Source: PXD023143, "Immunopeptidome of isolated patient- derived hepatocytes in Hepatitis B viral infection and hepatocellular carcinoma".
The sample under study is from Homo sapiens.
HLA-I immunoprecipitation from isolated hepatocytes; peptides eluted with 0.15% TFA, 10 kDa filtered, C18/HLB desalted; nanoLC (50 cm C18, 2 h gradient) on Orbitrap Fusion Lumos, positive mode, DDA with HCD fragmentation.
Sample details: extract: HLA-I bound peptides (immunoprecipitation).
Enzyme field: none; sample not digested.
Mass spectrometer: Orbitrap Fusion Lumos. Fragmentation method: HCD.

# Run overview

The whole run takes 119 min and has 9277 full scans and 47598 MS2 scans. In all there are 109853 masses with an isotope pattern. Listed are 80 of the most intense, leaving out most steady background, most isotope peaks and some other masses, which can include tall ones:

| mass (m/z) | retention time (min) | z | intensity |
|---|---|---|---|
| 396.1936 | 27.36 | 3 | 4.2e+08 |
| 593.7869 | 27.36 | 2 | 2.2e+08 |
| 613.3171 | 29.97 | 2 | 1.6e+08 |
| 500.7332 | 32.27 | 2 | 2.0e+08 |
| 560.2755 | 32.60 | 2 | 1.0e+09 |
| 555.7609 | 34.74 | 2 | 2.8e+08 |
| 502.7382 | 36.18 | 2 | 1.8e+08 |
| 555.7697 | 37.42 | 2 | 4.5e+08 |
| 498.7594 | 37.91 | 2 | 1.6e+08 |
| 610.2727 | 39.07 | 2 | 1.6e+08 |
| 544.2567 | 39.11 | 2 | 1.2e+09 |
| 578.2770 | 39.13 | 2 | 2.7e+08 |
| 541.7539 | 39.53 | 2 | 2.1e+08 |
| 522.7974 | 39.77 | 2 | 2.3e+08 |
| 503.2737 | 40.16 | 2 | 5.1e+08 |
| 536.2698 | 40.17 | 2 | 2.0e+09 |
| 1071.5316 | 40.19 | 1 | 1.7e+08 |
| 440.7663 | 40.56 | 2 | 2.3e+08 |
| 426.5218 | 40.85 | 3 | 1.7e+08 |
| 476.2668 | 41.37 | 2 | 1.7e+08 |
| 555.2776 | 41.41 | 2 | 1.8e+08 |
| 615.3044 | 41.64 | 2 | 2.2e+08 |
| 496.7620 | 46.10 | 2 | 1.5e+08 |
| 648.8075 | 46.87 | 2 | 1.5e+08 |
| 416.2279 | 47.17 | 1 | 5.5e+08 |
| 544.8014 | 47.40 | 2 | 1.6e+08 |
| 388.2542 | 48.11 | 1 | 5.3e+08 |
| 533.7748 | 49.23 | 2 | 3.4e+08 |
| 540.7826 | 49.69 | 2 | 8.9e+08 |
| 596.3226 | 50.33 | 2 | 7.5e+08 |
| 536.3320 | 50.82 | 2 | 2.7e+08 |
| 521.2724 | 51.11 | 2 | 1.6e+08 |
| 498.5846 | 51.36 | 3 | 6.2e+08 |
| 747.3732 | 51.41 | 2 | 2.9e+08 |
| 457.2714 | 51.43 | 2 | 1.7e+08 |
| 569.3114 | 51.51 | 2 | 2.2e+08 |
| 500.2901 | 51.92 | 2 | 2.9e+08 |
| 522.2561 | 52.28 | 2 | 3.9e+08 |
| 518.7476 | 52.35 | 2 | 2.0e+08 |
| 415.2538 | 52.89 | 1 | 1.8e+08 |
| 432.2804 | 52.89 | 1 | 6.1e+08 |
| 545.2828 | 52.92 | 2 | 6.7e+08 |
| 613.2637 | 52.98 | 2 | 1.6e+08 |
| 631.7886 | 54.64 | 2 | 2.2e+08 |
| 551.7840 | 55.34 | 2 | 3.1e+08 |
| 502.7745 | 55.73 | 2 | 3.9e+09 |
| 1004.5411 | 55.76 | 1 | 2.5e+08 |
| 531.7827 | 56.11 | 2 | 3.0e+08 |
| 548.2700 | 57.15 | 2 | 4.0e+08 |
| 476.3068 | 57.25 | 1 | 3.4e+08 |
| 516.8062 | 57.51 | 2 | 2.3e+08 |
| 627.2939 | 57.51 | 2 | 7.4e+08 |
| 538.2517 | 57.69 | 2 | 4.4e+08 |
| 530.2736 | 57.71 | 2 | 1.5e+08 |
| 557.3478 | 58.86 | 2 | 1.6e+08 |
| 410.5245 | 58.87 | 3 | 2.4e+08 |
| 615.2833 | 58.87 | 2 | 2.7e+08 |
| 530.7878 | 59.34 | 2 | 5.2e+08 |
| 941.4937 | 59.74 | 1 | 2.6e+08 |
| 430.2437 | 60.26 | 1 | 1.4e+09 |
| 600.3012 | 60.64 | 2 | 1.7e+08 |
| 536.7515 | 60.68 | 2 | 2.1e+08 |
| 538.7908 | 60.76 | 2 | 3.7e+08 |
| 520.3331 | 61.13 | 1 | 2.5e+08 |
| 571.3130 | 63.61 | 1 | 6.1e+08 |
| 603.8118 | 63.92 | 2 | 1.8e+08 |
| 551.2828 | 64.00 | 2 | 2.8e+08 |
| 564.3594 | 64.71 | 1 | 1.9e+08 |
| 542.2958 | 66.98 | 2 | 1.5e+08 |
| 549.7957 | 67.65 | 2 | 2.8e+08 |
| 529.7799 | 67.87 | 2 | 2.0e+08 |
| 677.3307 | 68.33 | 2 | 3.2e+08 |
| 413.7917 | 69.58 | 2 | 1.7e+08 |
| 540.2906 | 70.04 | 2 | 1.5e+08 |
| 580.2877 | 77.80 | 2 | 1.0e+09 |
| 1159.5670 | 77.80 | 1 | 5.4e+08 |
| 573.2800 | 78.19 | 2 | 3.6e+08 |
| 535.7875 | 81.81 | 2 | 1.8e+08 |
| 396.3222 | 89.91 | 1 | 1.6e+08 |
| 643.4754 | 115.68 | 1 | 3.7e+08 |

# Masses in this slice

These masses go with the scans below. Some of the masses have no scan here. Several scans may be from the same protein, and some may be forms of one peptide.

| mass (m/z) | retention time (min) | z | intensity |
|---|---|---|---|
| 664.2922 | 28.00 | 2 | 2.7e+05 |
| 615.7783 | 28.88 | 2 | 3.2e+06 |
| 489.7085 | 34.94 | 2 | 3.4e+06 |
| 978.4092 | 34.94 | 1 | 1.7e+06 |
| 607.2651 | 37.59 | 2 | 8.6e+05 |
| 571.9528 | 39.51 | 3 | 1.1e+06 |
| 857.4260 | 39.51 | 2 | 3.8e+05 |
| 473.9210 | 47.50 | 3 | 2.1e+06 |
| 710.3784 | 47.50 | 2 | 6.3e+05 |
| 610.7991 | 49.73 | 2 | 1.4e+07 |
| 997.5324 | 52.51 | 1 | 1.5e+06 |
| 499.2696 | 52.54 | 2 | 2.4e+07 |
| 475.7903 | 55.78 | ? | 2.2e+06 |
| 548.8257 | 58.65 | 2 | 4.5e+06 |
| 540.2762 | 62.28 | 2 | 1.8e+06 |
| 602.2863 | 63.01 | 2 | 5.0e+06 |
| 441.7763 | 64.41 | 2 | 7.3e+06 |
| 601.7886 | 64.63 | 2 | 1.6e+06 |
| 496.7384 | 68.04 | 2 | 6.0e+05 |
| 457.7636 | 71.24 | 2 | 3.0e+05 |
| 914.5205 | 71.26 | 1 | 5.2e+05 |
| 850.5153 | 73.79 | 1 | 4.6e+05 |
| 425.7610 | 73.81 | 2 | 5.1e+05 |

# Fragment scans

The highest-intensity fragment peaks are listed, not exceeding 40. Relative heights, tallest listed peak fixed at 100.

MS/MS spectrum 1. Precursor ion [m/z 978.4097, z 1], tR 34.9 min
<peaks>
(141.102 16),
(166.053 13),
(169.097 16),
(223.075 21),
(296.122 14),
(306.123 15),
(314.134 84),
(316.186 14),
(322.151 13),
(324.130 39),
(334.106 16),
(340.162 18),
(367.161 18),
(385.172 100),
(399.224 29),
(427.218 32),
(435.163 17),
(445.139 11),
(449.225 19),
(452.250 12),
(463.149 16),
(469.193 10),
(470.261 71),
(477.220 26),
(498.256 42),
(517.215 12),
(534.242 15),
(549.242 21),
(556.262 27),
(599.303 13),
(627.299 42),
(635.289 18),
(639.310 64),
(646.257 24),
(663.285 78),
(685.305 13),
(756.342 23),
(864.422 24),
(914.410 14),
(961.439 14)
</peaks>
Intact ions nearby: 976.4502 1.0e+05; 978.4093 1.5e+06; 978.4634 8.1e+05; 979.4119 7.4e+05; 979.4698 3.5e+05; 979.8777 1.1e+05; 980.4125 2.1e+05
Ion assignments:
- 141.102: a2
- 166.053: y1
- 169.097: b2
- 223.075: y2
- 296.122: internal-PTD-H2O
- 314.134: internal-PTD
- 334.106: y3-H2O
- 367.161: b4-H2O
- 385.172: b4
- 427.218: internal-PTDI
- 463.149: y4-H2O
- 470.261: a5
- 498.256: b5
- 556.262: internal-PTDIE
- 599.303: a6
- 627.299: b6
- 685.305: internal-PTDIEE
- 756.342: b7
- 914.410: p-CH4SO
Peptide call: APTDIEEGM(ox)
Estimated probability: 0.99

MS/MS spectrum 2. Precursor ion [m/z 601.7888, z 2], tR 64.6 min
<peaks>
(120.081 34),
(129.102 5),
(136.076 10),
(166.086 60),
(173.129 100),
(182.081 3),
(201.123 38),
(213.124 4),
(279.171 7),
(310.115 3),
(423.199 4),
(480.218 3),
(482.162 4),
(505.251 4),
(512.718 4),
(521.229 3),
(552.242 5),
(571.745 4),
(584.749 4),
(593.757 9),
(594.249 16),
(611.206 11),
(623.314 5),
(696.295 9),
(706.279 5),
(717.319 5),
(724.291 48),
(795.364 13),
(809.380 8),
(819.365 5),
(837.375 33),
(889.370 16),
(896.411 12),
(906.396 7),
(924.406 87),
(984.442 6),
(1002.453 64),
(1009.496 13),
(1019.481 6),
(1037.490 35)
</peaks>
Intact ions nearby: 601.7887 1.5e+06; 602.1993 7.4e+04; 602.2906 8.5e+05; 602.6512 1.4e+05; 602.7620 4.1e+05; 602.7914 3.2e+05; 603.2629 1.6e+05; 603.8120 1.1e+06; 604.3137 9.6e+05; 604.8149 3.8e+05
Ion assignments:
- 120.081: imm(F)
- 166.086: y1
- 173.129: a2
- 201.123: b2
- 279.171: y2
- 310.115: internal-GDH
- 423.199: internal-IGDH
- 623.314: b6
- 717.319: y6
- 795.364: b8
- 889.370: y8
- 896.411: a9
- 906.396: b9-H2O
- 924.406: b9
- 984.442: y9-H2O
- 1002.453: y9
- 1009.496: a10
- 1019.481: b10-H2O
- 1037.490: b10
Peptide call: TVIGDHGDELF
Estimated probability: 0.99

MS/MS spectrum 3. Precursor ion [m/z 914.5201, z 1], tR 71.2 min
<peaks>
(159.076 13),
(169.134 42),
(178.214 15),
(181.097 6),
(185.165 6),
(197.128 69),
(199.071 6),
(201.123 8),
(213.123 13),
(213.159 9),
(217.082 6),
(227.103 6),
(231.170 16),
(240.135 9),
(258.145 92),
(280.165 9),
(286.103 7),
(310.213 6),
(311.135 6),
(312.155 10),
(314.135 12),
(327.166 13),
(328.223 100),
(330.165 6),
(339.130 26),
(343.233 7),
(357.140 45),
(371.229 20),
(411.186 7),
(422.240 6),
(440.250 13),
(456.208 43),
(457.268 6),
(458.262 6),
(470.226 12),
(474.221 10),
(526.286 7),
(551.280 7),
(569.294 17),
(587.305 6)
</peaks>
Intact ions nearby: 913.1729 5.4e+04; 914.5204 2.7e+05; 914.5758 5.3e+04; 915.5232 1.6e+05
Ion assignments:
- 159.076: b2
- 169.134: internal-PV-CO
- 197.128: internal-PV
- 199.071: internal-SE-H2O
- 201.123: internal-LS
- 213.159: y2-H2O
- 217.082: internal-SE
- 227.103: internal-EP
- 231.170: y2
- 258.145: b3
- 310.213: y3-H2O
- 312.155: internal-LSE-H2O
- 314.135: internal-SEP
- 328.223: y3
- 330.165: internal-LSE
- 343.233: a4
- 371.229: b4
- 440.250: b5-H2O
- 457.268: y4
- 458.262: b5
- 526.286: y5-H2O
- 569.294: b6-H2O
- 587.305: b6
Peptide call: SAVLSEPVL
Estimated probability: 0.99

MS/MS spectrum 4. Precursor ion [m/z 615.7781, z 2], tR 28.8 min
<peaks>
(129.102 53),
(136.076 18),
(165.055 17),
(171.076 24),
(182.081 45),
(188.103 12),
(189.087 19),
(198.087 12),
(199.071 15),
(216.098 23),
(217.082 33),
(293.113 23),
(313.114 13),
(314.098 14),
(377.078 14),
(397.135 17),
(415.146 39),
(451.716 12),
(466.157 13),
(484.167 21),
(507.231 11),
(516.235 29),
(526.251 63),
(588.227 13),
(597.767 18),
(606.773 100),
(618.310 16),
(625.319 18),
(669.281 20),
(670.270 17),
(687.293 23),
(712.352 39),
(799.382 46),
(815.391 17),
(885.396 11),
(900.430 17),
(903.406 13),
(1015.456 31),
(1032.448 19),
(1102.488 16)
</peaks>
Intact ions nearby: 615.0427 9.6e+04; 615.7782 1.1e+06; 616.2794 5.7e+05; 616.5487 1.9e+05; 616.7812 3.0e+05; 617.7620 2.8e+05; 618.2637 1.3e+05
Ion assignments:
- 136.076: imm(Y)
- 171.076: internal-TS-H2O
- 182.081: y1
- 188.103: a2
- 189.087: internal-TS
- 198.087: b2-H2O
- 199.071: b2-NH3
- 216.098: b2
- 217.082: internal-DT
- 293.113: y2-H2O
- 313.114: b3-H2O
- 314.098: b3-NH3
- 415.146: b4-NH3
- 451.716: b9-H2O^2+
- 516.235: b10-H2O^2+
- 526.251: y4
- 588.227: b6-H2O
- 606.773: p-H2O^2+
- 625.319: y5
- 687.293: b7-H2O
- 712.352: y6
- 799.382: y7
- 815.391: b8-H2O
- 900.430: y8
- 903.406: b9-NH3
- 1015.456: y9
- 1032.448: b10-NH3
- 1102.488: y10
Peptide call: QSDTSSVKSEY
Estimated probability: 0.99

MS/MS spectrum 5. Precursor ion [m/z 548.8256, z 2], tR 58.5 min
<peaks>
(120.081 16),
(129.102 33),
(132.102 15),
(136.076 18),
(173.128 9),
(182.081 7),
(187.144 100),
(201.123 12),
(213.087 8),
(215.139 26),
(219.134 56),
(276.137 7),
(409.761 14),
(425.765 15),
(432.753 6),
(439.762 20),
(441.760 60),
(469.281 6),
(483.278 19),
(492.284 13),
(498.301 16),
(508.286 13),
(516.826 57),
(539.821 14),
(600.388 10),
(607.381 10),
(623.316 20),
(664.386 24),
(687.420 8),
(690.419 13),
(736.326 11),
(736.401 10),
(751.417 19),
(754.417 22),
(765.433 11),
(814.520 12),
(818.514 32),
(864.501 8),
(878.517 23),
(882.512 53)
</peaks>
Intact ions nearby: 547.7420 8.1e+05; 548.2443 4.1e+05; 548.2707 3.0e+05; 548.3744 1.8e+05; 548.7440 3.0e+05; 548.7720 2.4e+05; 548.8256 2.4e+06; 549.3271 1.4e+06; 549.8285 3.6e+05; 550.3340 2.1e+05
Ion assignments:
- 120.081: imm(F)
- 132.102: y1
- 187.144: a2
- 201.123: y2-H2O
- 215.139: b2
- 219.134: y2
- 276.137: internal-KM(ox)
- 409.761: y7-CH4SO^2+
- 432.753: y7-H2O^2+
- 439.762: b7^2+
- 441.760: y7^2+
- 483.278: b8^2+
- 498.301: y8^2+
- 516.826: p-CH4SO^2+
- 539.821: p-H2O^2+
- 607.381: y5
- 690.419: y6-CH4SO
- 736.401: y6-H2O
- 754.417: y6
- 765.433: b6
- 814.520: b7-CH4SO
- 818.514: y7-CH4SO
- 864.501: y7-H2O
- 878.517: b7
- 882.512: y7
Peptide call: TLKM(ox)KFLSL
Estimated probability: 0.99

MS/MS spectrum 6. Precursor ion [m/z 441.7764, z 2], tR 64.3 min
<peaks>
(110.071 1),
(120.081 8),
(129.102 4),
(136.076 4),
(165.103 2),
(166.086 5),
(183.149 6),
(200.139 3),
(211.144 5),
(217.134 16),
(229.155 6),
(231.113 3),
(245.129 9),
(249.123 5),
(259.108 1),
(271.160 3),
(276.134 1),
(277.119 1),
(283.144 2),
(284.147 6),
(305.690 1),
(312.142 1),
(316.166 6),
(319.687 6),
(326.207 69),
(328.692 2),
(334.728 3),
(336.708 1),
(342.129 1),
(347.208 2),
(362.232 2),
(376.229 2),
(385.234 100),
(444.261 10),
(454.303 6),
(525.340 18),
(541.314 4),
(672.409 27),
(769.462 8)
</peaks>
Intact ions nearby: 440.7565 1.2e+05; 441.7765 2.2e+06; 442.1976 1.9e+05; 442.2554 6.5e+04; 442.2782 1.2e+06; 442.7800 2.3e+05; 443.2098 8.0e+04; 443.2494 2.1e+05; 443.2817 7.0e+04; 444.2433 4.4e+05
Ion assignments:
- 120.081: imm(F)
- 183.149: a2
- 200.139: internal-AK
- 211.144: b2
- 217.134: internal-PF-CO
- 229.155: y2
- 245.129: internal-PF
- 316.166: internal-PFA
- 326.207: y3
- 336.708: y6^2+
- 347.208: internal-FAK
- 376.229: b7^2+
- 385.234: y7^2+
- 444.261: internal-PFAK
- 454.303: y4
- 525.340: y5
- 541.314: internal-PFAKP
- 672.409: y6
- 769.462: y7
Peptide call: IPFAKPPL
Estimated probability: 0.99

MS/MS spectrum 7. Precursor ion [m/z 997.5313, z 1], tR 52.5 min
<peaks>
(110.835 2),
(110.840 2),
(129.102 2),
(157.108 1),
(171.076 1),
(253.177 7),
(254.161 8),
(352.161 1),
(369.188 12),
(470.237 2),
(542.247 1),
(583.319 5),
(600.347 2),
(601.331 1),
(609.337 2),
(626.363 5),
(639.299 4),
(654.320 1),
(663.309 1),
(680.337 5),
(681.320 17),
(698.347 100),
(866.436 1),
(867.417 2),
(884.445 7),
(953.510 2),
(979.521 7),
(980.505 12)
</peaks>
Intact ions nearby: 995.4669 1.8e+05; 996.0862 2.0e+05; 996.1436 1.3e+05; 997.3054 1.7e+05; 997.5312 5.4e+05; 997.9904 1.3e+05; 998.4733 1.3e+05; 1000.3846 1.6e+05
Ion assignments:
- 254.161: b2
- 369.188: b3
- 470.237: b4
- 542.247: internal-PDTLD
- 583.319: b5
- 639.299: internal-PDTLDP
- 680.337: b6-H2O
- 681.320: b6-NH3
- 698.347: b6
- 866.436: b8
- 979.521: p-H2O
- 980.505: p-NH3
Peptide call: RPDTLDPAL
Estimated probability: 0.99

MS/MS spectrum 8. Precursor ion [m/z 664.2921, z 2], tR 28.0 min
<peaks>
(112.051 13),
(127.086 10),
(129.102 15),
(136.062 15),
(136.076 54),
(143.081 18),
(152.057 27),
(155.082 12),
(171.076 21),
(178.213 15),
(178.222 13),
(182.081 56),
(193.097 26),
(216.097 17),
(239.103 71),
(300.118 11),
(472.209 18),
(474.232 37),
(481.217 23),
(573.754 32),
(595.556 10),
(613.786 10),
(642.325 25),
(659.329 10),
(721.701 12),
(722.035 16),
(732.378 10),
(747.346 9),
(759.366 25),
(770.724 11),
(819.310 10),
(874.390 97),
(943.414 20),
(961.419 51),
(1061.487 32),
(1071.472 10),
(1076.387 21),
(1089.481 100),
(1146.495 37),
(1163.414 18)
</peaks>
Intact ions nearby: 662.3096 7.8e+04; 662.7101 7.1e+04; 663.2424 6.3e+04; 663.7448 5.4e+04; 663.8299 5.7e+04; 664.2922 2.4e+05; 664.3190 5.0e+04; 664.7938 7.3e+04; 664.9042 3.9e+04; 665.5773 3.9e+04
Ion assignments:
- 136.076: imm(Y)
- 171.076: b2-H2O
- 182.081: y1
- 216.097: internal-SQ
- 239.103: y2
- 300.118: b3-H2O
- 472.209: b9-H2O^2+
- 474.232: b4
- 481.217: b9^2+
- 573.754: b11^2+
- 759.366: b7
- 874.390: b8
- 943.414: b9-H2O
- 961.419: b9
- 1061.487: a10
- 1071.472: b10-H2O
- 1089.481: b10
- 1146.495: b11
Peptide call: STERPSTDSQGY
Estimated probability: 0.99

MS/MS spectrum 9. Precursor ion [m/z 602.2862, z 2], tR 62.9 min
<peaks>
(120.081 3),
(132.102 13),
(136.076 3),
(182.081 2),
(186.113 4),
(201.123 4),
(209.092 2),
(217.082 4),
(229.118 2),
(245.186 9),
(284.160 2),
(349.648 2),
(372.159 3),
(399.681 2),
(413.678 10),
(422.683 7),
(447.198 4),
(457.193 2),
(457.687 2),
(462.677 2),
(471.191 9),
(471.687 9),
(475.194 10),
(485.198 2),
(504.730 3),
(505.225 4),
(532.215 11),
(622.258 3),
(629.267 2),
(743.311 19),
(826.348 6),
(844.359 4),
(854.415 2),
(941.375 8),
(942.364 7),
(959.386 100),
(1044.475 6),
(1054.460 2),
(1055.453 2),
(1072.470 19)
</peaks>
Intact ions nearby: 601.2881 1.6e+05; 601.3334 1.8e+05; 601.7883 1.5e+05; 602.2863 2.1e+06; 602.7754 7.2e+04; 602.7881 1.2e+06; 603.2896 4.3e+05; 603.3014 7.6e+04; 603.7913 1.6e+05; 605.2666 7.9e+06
Ion assignments:
- 132.102: y1
- 201.123: internal-DL-CO
- 209.092: b2
- 217.082: internal-TD
- 229.118: internal-DL
- 245.186: y2
- 372.159: b7^2+
- 413.678: b8-H2O^2+
- 422.683: b8^2+
- 447.198: a4
- 471.191: b9-H2O^2+
- 471.687: b9-NH3^2+
- 475.194: b4
- 532.215: b5
- 629.267: b6
- 743.311: b7
- 826.348: b8-H2O
- 844.359: b8
- 941.375: b9-H2O
- 942.364: b9-NH3
- 959.386: b9
- 1044.475: a10
- 1054.460: b10-H2O
- 1055.453: b10-NH3
- 1072.470: b10
Peptide call: (pyro)-QPEHGPNTDLL
Estimated probability: 0.99

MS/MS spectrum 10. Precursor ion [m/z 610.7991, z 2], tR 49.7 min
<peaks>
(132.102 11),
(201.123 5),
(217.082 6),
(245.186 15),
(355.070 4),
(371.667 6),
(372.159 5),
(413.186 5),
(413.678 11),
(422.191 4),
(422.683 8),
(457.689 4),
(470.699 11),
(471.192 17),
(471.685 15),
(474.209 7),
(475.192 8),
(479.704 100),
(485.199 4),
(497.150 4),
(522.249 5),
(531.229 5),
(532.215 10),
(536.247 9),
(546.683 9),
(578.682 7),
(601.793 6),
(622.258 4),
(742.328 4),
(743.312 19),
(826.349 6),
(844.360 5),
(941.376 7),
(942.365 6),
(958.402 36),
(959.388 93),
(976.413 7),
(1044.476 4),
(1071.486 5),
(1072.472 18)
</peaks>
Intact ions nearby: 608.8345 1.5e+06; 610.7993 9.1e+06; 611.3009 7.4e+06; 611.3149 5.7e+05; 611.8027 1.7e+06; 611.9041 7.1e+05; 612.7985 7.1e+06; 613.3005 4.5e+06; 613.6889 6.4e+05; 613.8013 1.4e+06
Relative to scan 9, this peptide measures about 17.03 Da heavier. Recurring here: that scan's y1 and y2. Moved by the same mass: scan 9's b9 to 976.413.
Ion assignments:
- 132.102: y1
- 217.082: internal-TD
- 245.186: y2
- 371.667: b7-H2O^2+
- 372.159: b7-NH3^2+
- 422.191: b8-H2O^2+
- 422.683: b8-NH3^2+
- 474.209: b4-H2O
- 475.192: b4-NH3
- 479.704: b9-H2O^2+
- 531.229: b5-H2O
- 532.215: b5-NH3
- 536.247: b10-H2O^2+
- 601.793: p-H2O^2+
- 742.328: b7-H2O
- 743.312: b7-NH3
- 844.360: b8-NH3
- 958.402: b9-H2O
- 959.388: b9-NH3
- 976.413: b9
- 1071.486: b10-H2O
- 1072.472: b10-NH3
Peptide call: QPEHGPNTDLL
Estimated probability: 0.60

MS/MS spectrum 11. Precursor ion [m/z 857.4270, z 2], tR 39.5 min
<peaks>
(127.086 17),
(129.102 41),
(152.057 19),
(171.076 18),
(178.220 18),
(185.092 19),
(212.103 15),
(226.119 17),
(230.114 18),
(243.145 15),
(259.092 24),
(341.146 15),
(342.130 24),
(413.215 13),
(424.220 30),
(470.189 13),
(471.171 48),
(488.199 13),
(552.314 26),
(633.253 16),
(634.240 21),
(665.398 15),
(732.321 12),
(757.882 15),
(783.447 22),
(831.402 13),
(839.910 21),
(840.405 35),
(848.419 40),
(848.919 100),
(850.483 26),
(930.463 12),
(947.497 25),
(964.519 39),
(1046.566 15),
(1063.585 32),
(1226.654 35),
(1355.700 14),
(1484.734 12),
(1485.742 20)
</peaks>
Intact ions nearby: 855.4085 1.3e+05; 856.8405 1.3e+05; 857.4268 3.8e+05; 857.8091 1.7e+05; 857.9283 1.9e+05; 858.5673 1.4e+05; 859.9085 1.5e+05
Ion assignments:
- 212.103: b2-H2O
- 230.114: b2
- 243.145: internal-KN
- 259.092: internal-EE
- 341.146: b3-H2O
- 342.130: b3-NH3
- 413.215: internal-NGQL
- 424.220: y3
- 470.189: b4-H2O
- 471.171: b4-NH3
- 488.199: b4
- 552.314: y4
- 633.253: b5-H2O
- 634.240: b5-NH3
- 665.398: y5
- 732.321: b6-H2O
- 757.882: b13-H2O^2+
- 848.419: p-H2O^2+
- 848.919: p-NH3^2+
- 850.483: y7
- 947.497: y8-NH3
- 964.519: y8
- 1046.566: y9-NH3
- 1063.585: y9
- 1226.654: y10
- 1355.700: y11
- 1484.734: y12
- 1485.742: y12 iso1
Peptide call: QTEEYVNGQLKNKY
Estimated probability: 0.99

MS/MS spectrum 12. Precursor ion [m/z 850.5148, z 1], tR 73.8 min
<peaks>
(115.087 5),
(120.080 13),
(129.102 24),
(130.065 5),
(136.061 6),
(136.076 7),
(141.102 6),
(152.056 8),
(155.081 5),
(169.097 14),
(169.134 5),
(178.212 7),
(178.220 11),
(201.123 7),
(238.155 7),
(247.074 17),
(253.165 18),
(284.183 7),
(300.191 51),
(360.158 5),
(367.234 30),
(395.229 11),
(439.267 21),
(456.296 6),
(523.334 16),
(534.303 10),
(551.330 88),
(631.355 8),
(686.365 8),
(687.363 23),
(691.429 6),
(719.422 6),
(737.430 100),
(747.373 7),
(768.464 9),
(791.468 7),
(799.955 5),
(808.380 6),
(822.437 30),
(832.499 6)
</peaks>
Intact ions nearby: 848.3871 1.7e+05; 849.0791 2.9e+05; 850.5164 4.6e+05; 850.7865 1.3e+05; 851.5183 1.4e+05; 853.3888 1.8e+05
Ion assignments:
- 141.102: internal-PA-CO
- 169.097: internal-PA
- 201.123: b2
- 300.191: y3
- 367.234: a4
- 395.229: b4
- 439.267: y4-NH3
- 456.296: y4
- 523.334: a5
- 534.303: b5-NH3
- 551.330: b5
- 631.355: b6-NH3
- 691.429: a7
- 719.422: b7
- 737.430: y7
- 832.499: p-H2O
Peptide call: LSPPRPAL
Estimated probability: 0.98

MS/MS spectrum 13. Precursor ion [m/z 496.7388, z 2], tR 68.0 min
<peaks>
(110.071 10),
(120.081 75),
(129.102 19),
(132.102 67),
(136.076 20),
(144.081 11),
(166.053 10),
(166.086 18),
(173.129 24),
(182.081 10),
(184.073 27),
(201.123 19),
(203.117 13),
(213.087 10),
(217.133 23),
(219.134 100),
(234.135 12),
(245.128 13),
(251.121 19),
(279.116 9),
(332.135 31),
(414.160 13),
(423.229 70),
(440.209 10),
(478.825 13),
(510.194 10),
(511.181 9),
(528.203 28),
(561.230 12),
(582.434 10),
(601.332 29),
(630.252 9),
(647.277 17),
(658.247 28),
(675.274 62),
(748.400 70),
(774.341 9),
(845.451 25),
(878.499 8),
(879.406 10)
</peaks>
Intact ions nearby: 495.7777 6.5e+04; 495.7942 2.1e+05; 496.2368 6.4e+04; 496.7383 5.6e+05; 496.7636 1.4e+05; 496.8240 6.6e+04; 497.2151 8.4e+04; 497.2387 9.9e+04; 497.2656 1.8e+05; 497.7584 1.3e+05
Ion assignments:
- 120.081: imm(F)
- 132.102: y1
- 201.123: y2-H2O
- 213.087: internal-PD
- 219.134: y2
- 414.160: b4
- 510.194: b5-H2O
- 511.181: b5-NH3
- 528.203: b5
- 561.230: internal-PDSNF
- 647.277: a6
- 658.247: b6-NH3
- 675.274: b6
- 774.341: b7
Peptide call: NPDSNFVSL
Estimated probability: 0.99

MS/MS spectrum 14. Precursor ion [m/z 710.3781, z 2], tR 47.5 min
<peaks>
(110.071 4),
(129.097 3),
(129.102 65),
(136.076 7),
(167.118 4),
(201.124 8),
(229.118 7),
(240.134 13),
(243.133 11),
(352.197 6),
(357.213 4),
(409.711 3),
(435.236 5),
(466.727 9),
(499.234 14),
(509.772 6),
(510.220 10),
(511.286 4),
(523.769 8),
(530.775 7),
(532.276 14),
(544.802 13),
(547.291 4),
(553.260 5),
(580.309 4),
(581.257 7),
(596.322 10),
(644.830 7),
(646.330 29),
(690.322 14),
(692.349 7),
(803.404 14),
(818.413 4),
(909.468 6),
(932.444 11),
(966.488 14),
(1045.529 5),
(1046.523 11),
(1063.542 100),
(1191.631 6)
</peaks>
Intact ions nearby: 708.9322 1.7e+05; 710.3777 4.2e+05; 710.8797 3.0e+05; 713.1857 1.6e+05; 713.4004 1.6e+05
Ion assignments:
- 110.071: imm(H)
- 201.124: a2
- 229.118: b2
- 243.133: y2-H2O
- 357.213: b3
- 511.286: y4
- 523.769: b9^2+
- 532.276: y9^2+
- 553.260: internal-PPQTE
- 580.309: b10^2+
- 596.322: y10^2+
- 644.830: b11^2+
- 690.322: internal-PPQTEH
- 909.468: b8
- 966.488: y8
- 1045.529: y9-H2O
- 1046.523: b9
- 1063.542: y9
- 1191.631: y10
Peptide call: VEKPPQTEHIEL
Estimated probability: 0.99

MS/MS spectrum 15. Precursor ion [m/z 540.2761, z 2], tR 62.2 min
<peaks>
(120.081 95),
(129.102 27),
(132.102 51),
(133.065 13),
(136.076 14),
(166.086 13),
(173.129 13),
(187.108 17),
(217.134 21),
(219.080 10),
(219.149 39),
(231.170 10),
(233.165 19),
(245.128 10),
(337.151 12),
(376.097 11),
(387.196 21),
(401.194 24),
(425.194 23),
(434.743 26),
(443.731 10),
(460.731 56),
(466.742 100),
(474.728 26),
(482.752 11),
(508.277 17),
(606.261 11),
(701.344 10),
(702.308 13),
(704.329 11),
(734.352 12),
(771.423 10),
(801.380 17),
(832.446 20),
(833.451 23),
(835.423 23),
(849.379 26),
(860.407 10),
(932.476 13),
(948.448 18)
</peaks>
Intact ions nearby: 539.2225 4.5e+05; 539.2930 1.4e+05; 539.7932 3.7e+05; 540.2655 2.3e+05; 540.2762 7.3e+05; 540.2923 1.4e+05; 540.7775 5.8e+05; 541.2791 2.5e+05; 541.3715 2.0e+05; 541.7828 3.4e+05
Ion assignments:
- 120.081: imm(F)
- 132.102: y1
- 217.134: a2
- 231.170: y2
- 245.128: b2
- 425.194: b7^2+
- 434.743: y8-CH4SO^2+
- 466.742: y8^2+
- 474.728: b8^2+
- 508.277: p-CH4SO^2+
- 606.261: b5
- 702.308: internal-PDM(ox)VKD
- 734.352: b6
- 771.423: y7-CH4SO
- 835.423: y7
- 849.379: b7
- 932.476: y8
- 948.448: b8
Peptide call: FPDM(ox)VKDVI
Estimated probability: 0.99

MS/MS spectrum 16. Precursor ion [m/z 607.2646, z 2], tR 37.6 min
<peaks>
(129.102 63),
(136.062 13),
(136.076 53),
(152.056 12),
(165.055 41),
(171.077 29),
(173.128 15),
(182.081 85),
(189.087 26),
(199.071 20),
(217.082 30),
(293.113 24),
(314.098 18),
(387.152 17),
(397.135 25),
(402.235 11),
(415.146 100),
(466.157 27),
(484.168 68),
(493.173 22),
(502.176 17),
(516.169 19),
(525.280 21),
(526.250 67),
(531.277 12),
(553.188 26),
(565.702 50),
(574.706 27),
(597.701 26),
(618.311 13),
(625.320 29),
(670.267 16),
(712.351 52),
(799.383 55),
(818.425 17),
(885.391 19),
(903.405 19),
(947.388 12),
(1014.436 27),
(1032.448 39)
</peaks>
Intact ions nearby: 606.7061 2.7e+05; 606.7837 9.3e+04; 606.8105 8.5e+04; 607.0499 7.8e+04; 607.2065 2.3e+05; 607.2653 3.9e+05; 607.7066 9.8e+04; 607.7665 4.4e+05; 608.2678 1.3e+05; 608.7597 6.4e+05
Relative to scan 4, the neutral mass is about 17.03 Da lighter. Shared peaks include that scan's y1, y4, y5, y6 and y7. Shifted by that mass: scan 4's b2 to 199.071.
Ion assignments:
- 136.076: imm(Y)
- 171.077: a2
- 182.081: y1
- 189.087: internal-TS
- 199.071: b2
- 217.082: internal-DT
- 293.113: y2-H2O
- 314.098: b3
- 387.152: a4
- 397.135: b4-H2O
- 402.235: internal-SSVK
- 415.146: b4
- 484.168: b5-H2O
- 502.176: b5
- 526.250: y4
- 625.320: y5
- 670.267: b7-H2O
- 712.351: y6
- 799.383: y7
- 885.391: b9-H2O
- 903.405: b9
- 1014.436: b10-H2O
- 1032.448: b10
Peptide call: (pyro)-QSDTSSVKSEY
Estimated probability: 0.99

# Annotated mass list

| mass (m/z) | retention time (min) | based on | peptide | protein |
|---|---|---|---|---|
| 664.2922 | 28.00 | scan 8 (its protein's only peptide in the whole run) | STERPSTDSQGY | SLC17A4 (rests on one peptide) |
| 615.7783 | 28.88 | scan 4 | QSDTSSVKSEY | NHSL1 |
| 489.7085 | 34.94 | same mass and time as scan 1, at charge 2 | APTDIEEGM(ox) | PSMC2 |
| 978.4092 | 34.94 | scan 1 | APTDIEEGM(ox) | PSMC2 |
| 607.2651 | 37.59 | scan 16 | (pyro)-QSDTSSVKSEY | NHSL1 |
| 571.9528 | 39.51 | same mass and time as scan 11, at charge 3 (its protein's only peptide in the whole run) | QTEEYVNGQLKNKY | LSM6 (rests on one peptide) |
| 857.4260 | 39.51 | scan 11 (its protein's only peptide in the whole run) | QTEEYVNGQLKNKY | LSM6 (rests on one peptide) |
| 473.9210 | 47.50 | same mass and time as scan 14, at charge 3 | VEKPPQTEHIEL | CES1 |
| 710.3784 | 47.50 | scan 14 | VEKPPQTEHIEL | CES1 |
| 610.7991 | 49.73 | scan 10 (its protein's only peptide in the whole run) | QPEHGPNTDLL (uncertain) | ARFGAP2, if the peptide is right (rests on one peptide) |
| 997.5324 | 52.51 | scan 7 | RPDTLDPAL | PSMC2 (or a close relative) |
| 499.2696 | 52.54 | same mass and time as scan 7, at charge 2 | RPDTLDPAL | PSMC2 (or a close relative) |
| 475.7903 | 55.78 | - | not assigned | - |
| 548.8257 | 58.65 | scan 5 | TLKM(ox)KFLSL | CES1 |
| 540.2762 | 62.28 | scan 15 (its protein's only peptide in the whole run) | FPDM(ox)VKDVI | NDN (rests on one peptide) |
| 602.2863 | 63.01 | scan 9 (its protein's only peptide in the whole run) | (pyro)-QPEHGPNTDLL | ARFGAP2 (rests on one peptide) |
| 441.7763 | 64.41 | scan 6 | IPFAKPPL | CES1 (or a close relative) |
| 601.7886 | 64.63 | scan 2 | TVIGDHGDELF | CES1 |
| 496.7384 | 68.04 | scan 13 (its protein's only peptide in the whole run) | NPDSNFVSL | ITGA8 (rests on one peptide) |
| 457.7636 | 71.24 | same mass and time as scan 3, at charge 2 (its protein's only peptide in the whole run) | SAVLSEPVL | FAHD1 (rests on one peptide) |
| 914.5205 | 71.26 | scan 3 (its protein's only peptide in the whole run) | SAVLSEPVL | FAHD1 (rests on one peptide) |
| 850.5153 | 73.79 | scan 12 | LSPPRPAL | NHSL1 |
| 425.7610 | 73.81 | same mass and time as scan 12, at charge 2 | LSPPRPAL | NHSL1 |

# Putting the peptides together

- Scans 1 and 7: 2 peptides of 26S proteasome regulatory subunit 7 (PSMC2, P35998). These scans cover residues 130-138 and 323-331 of its 433 residues. 1 of the peptides could also come from a close relative.
- Scans 2, 5, 6 and 14: 4 peptides of Liver carboxylesterase 1 (CES1, P23141). These scans cover residues 53-60, 298-306, 463-473 and 556-567 of its 567 residues. 1 of the peptides could also come from a close relative.
- Scans 4, 12 and 16: 2 peptides of NHS-like protein 1 (NHSL1, Q5SYE7). These scans cover residues 770-780 and 994-1001 of its 1610 residues.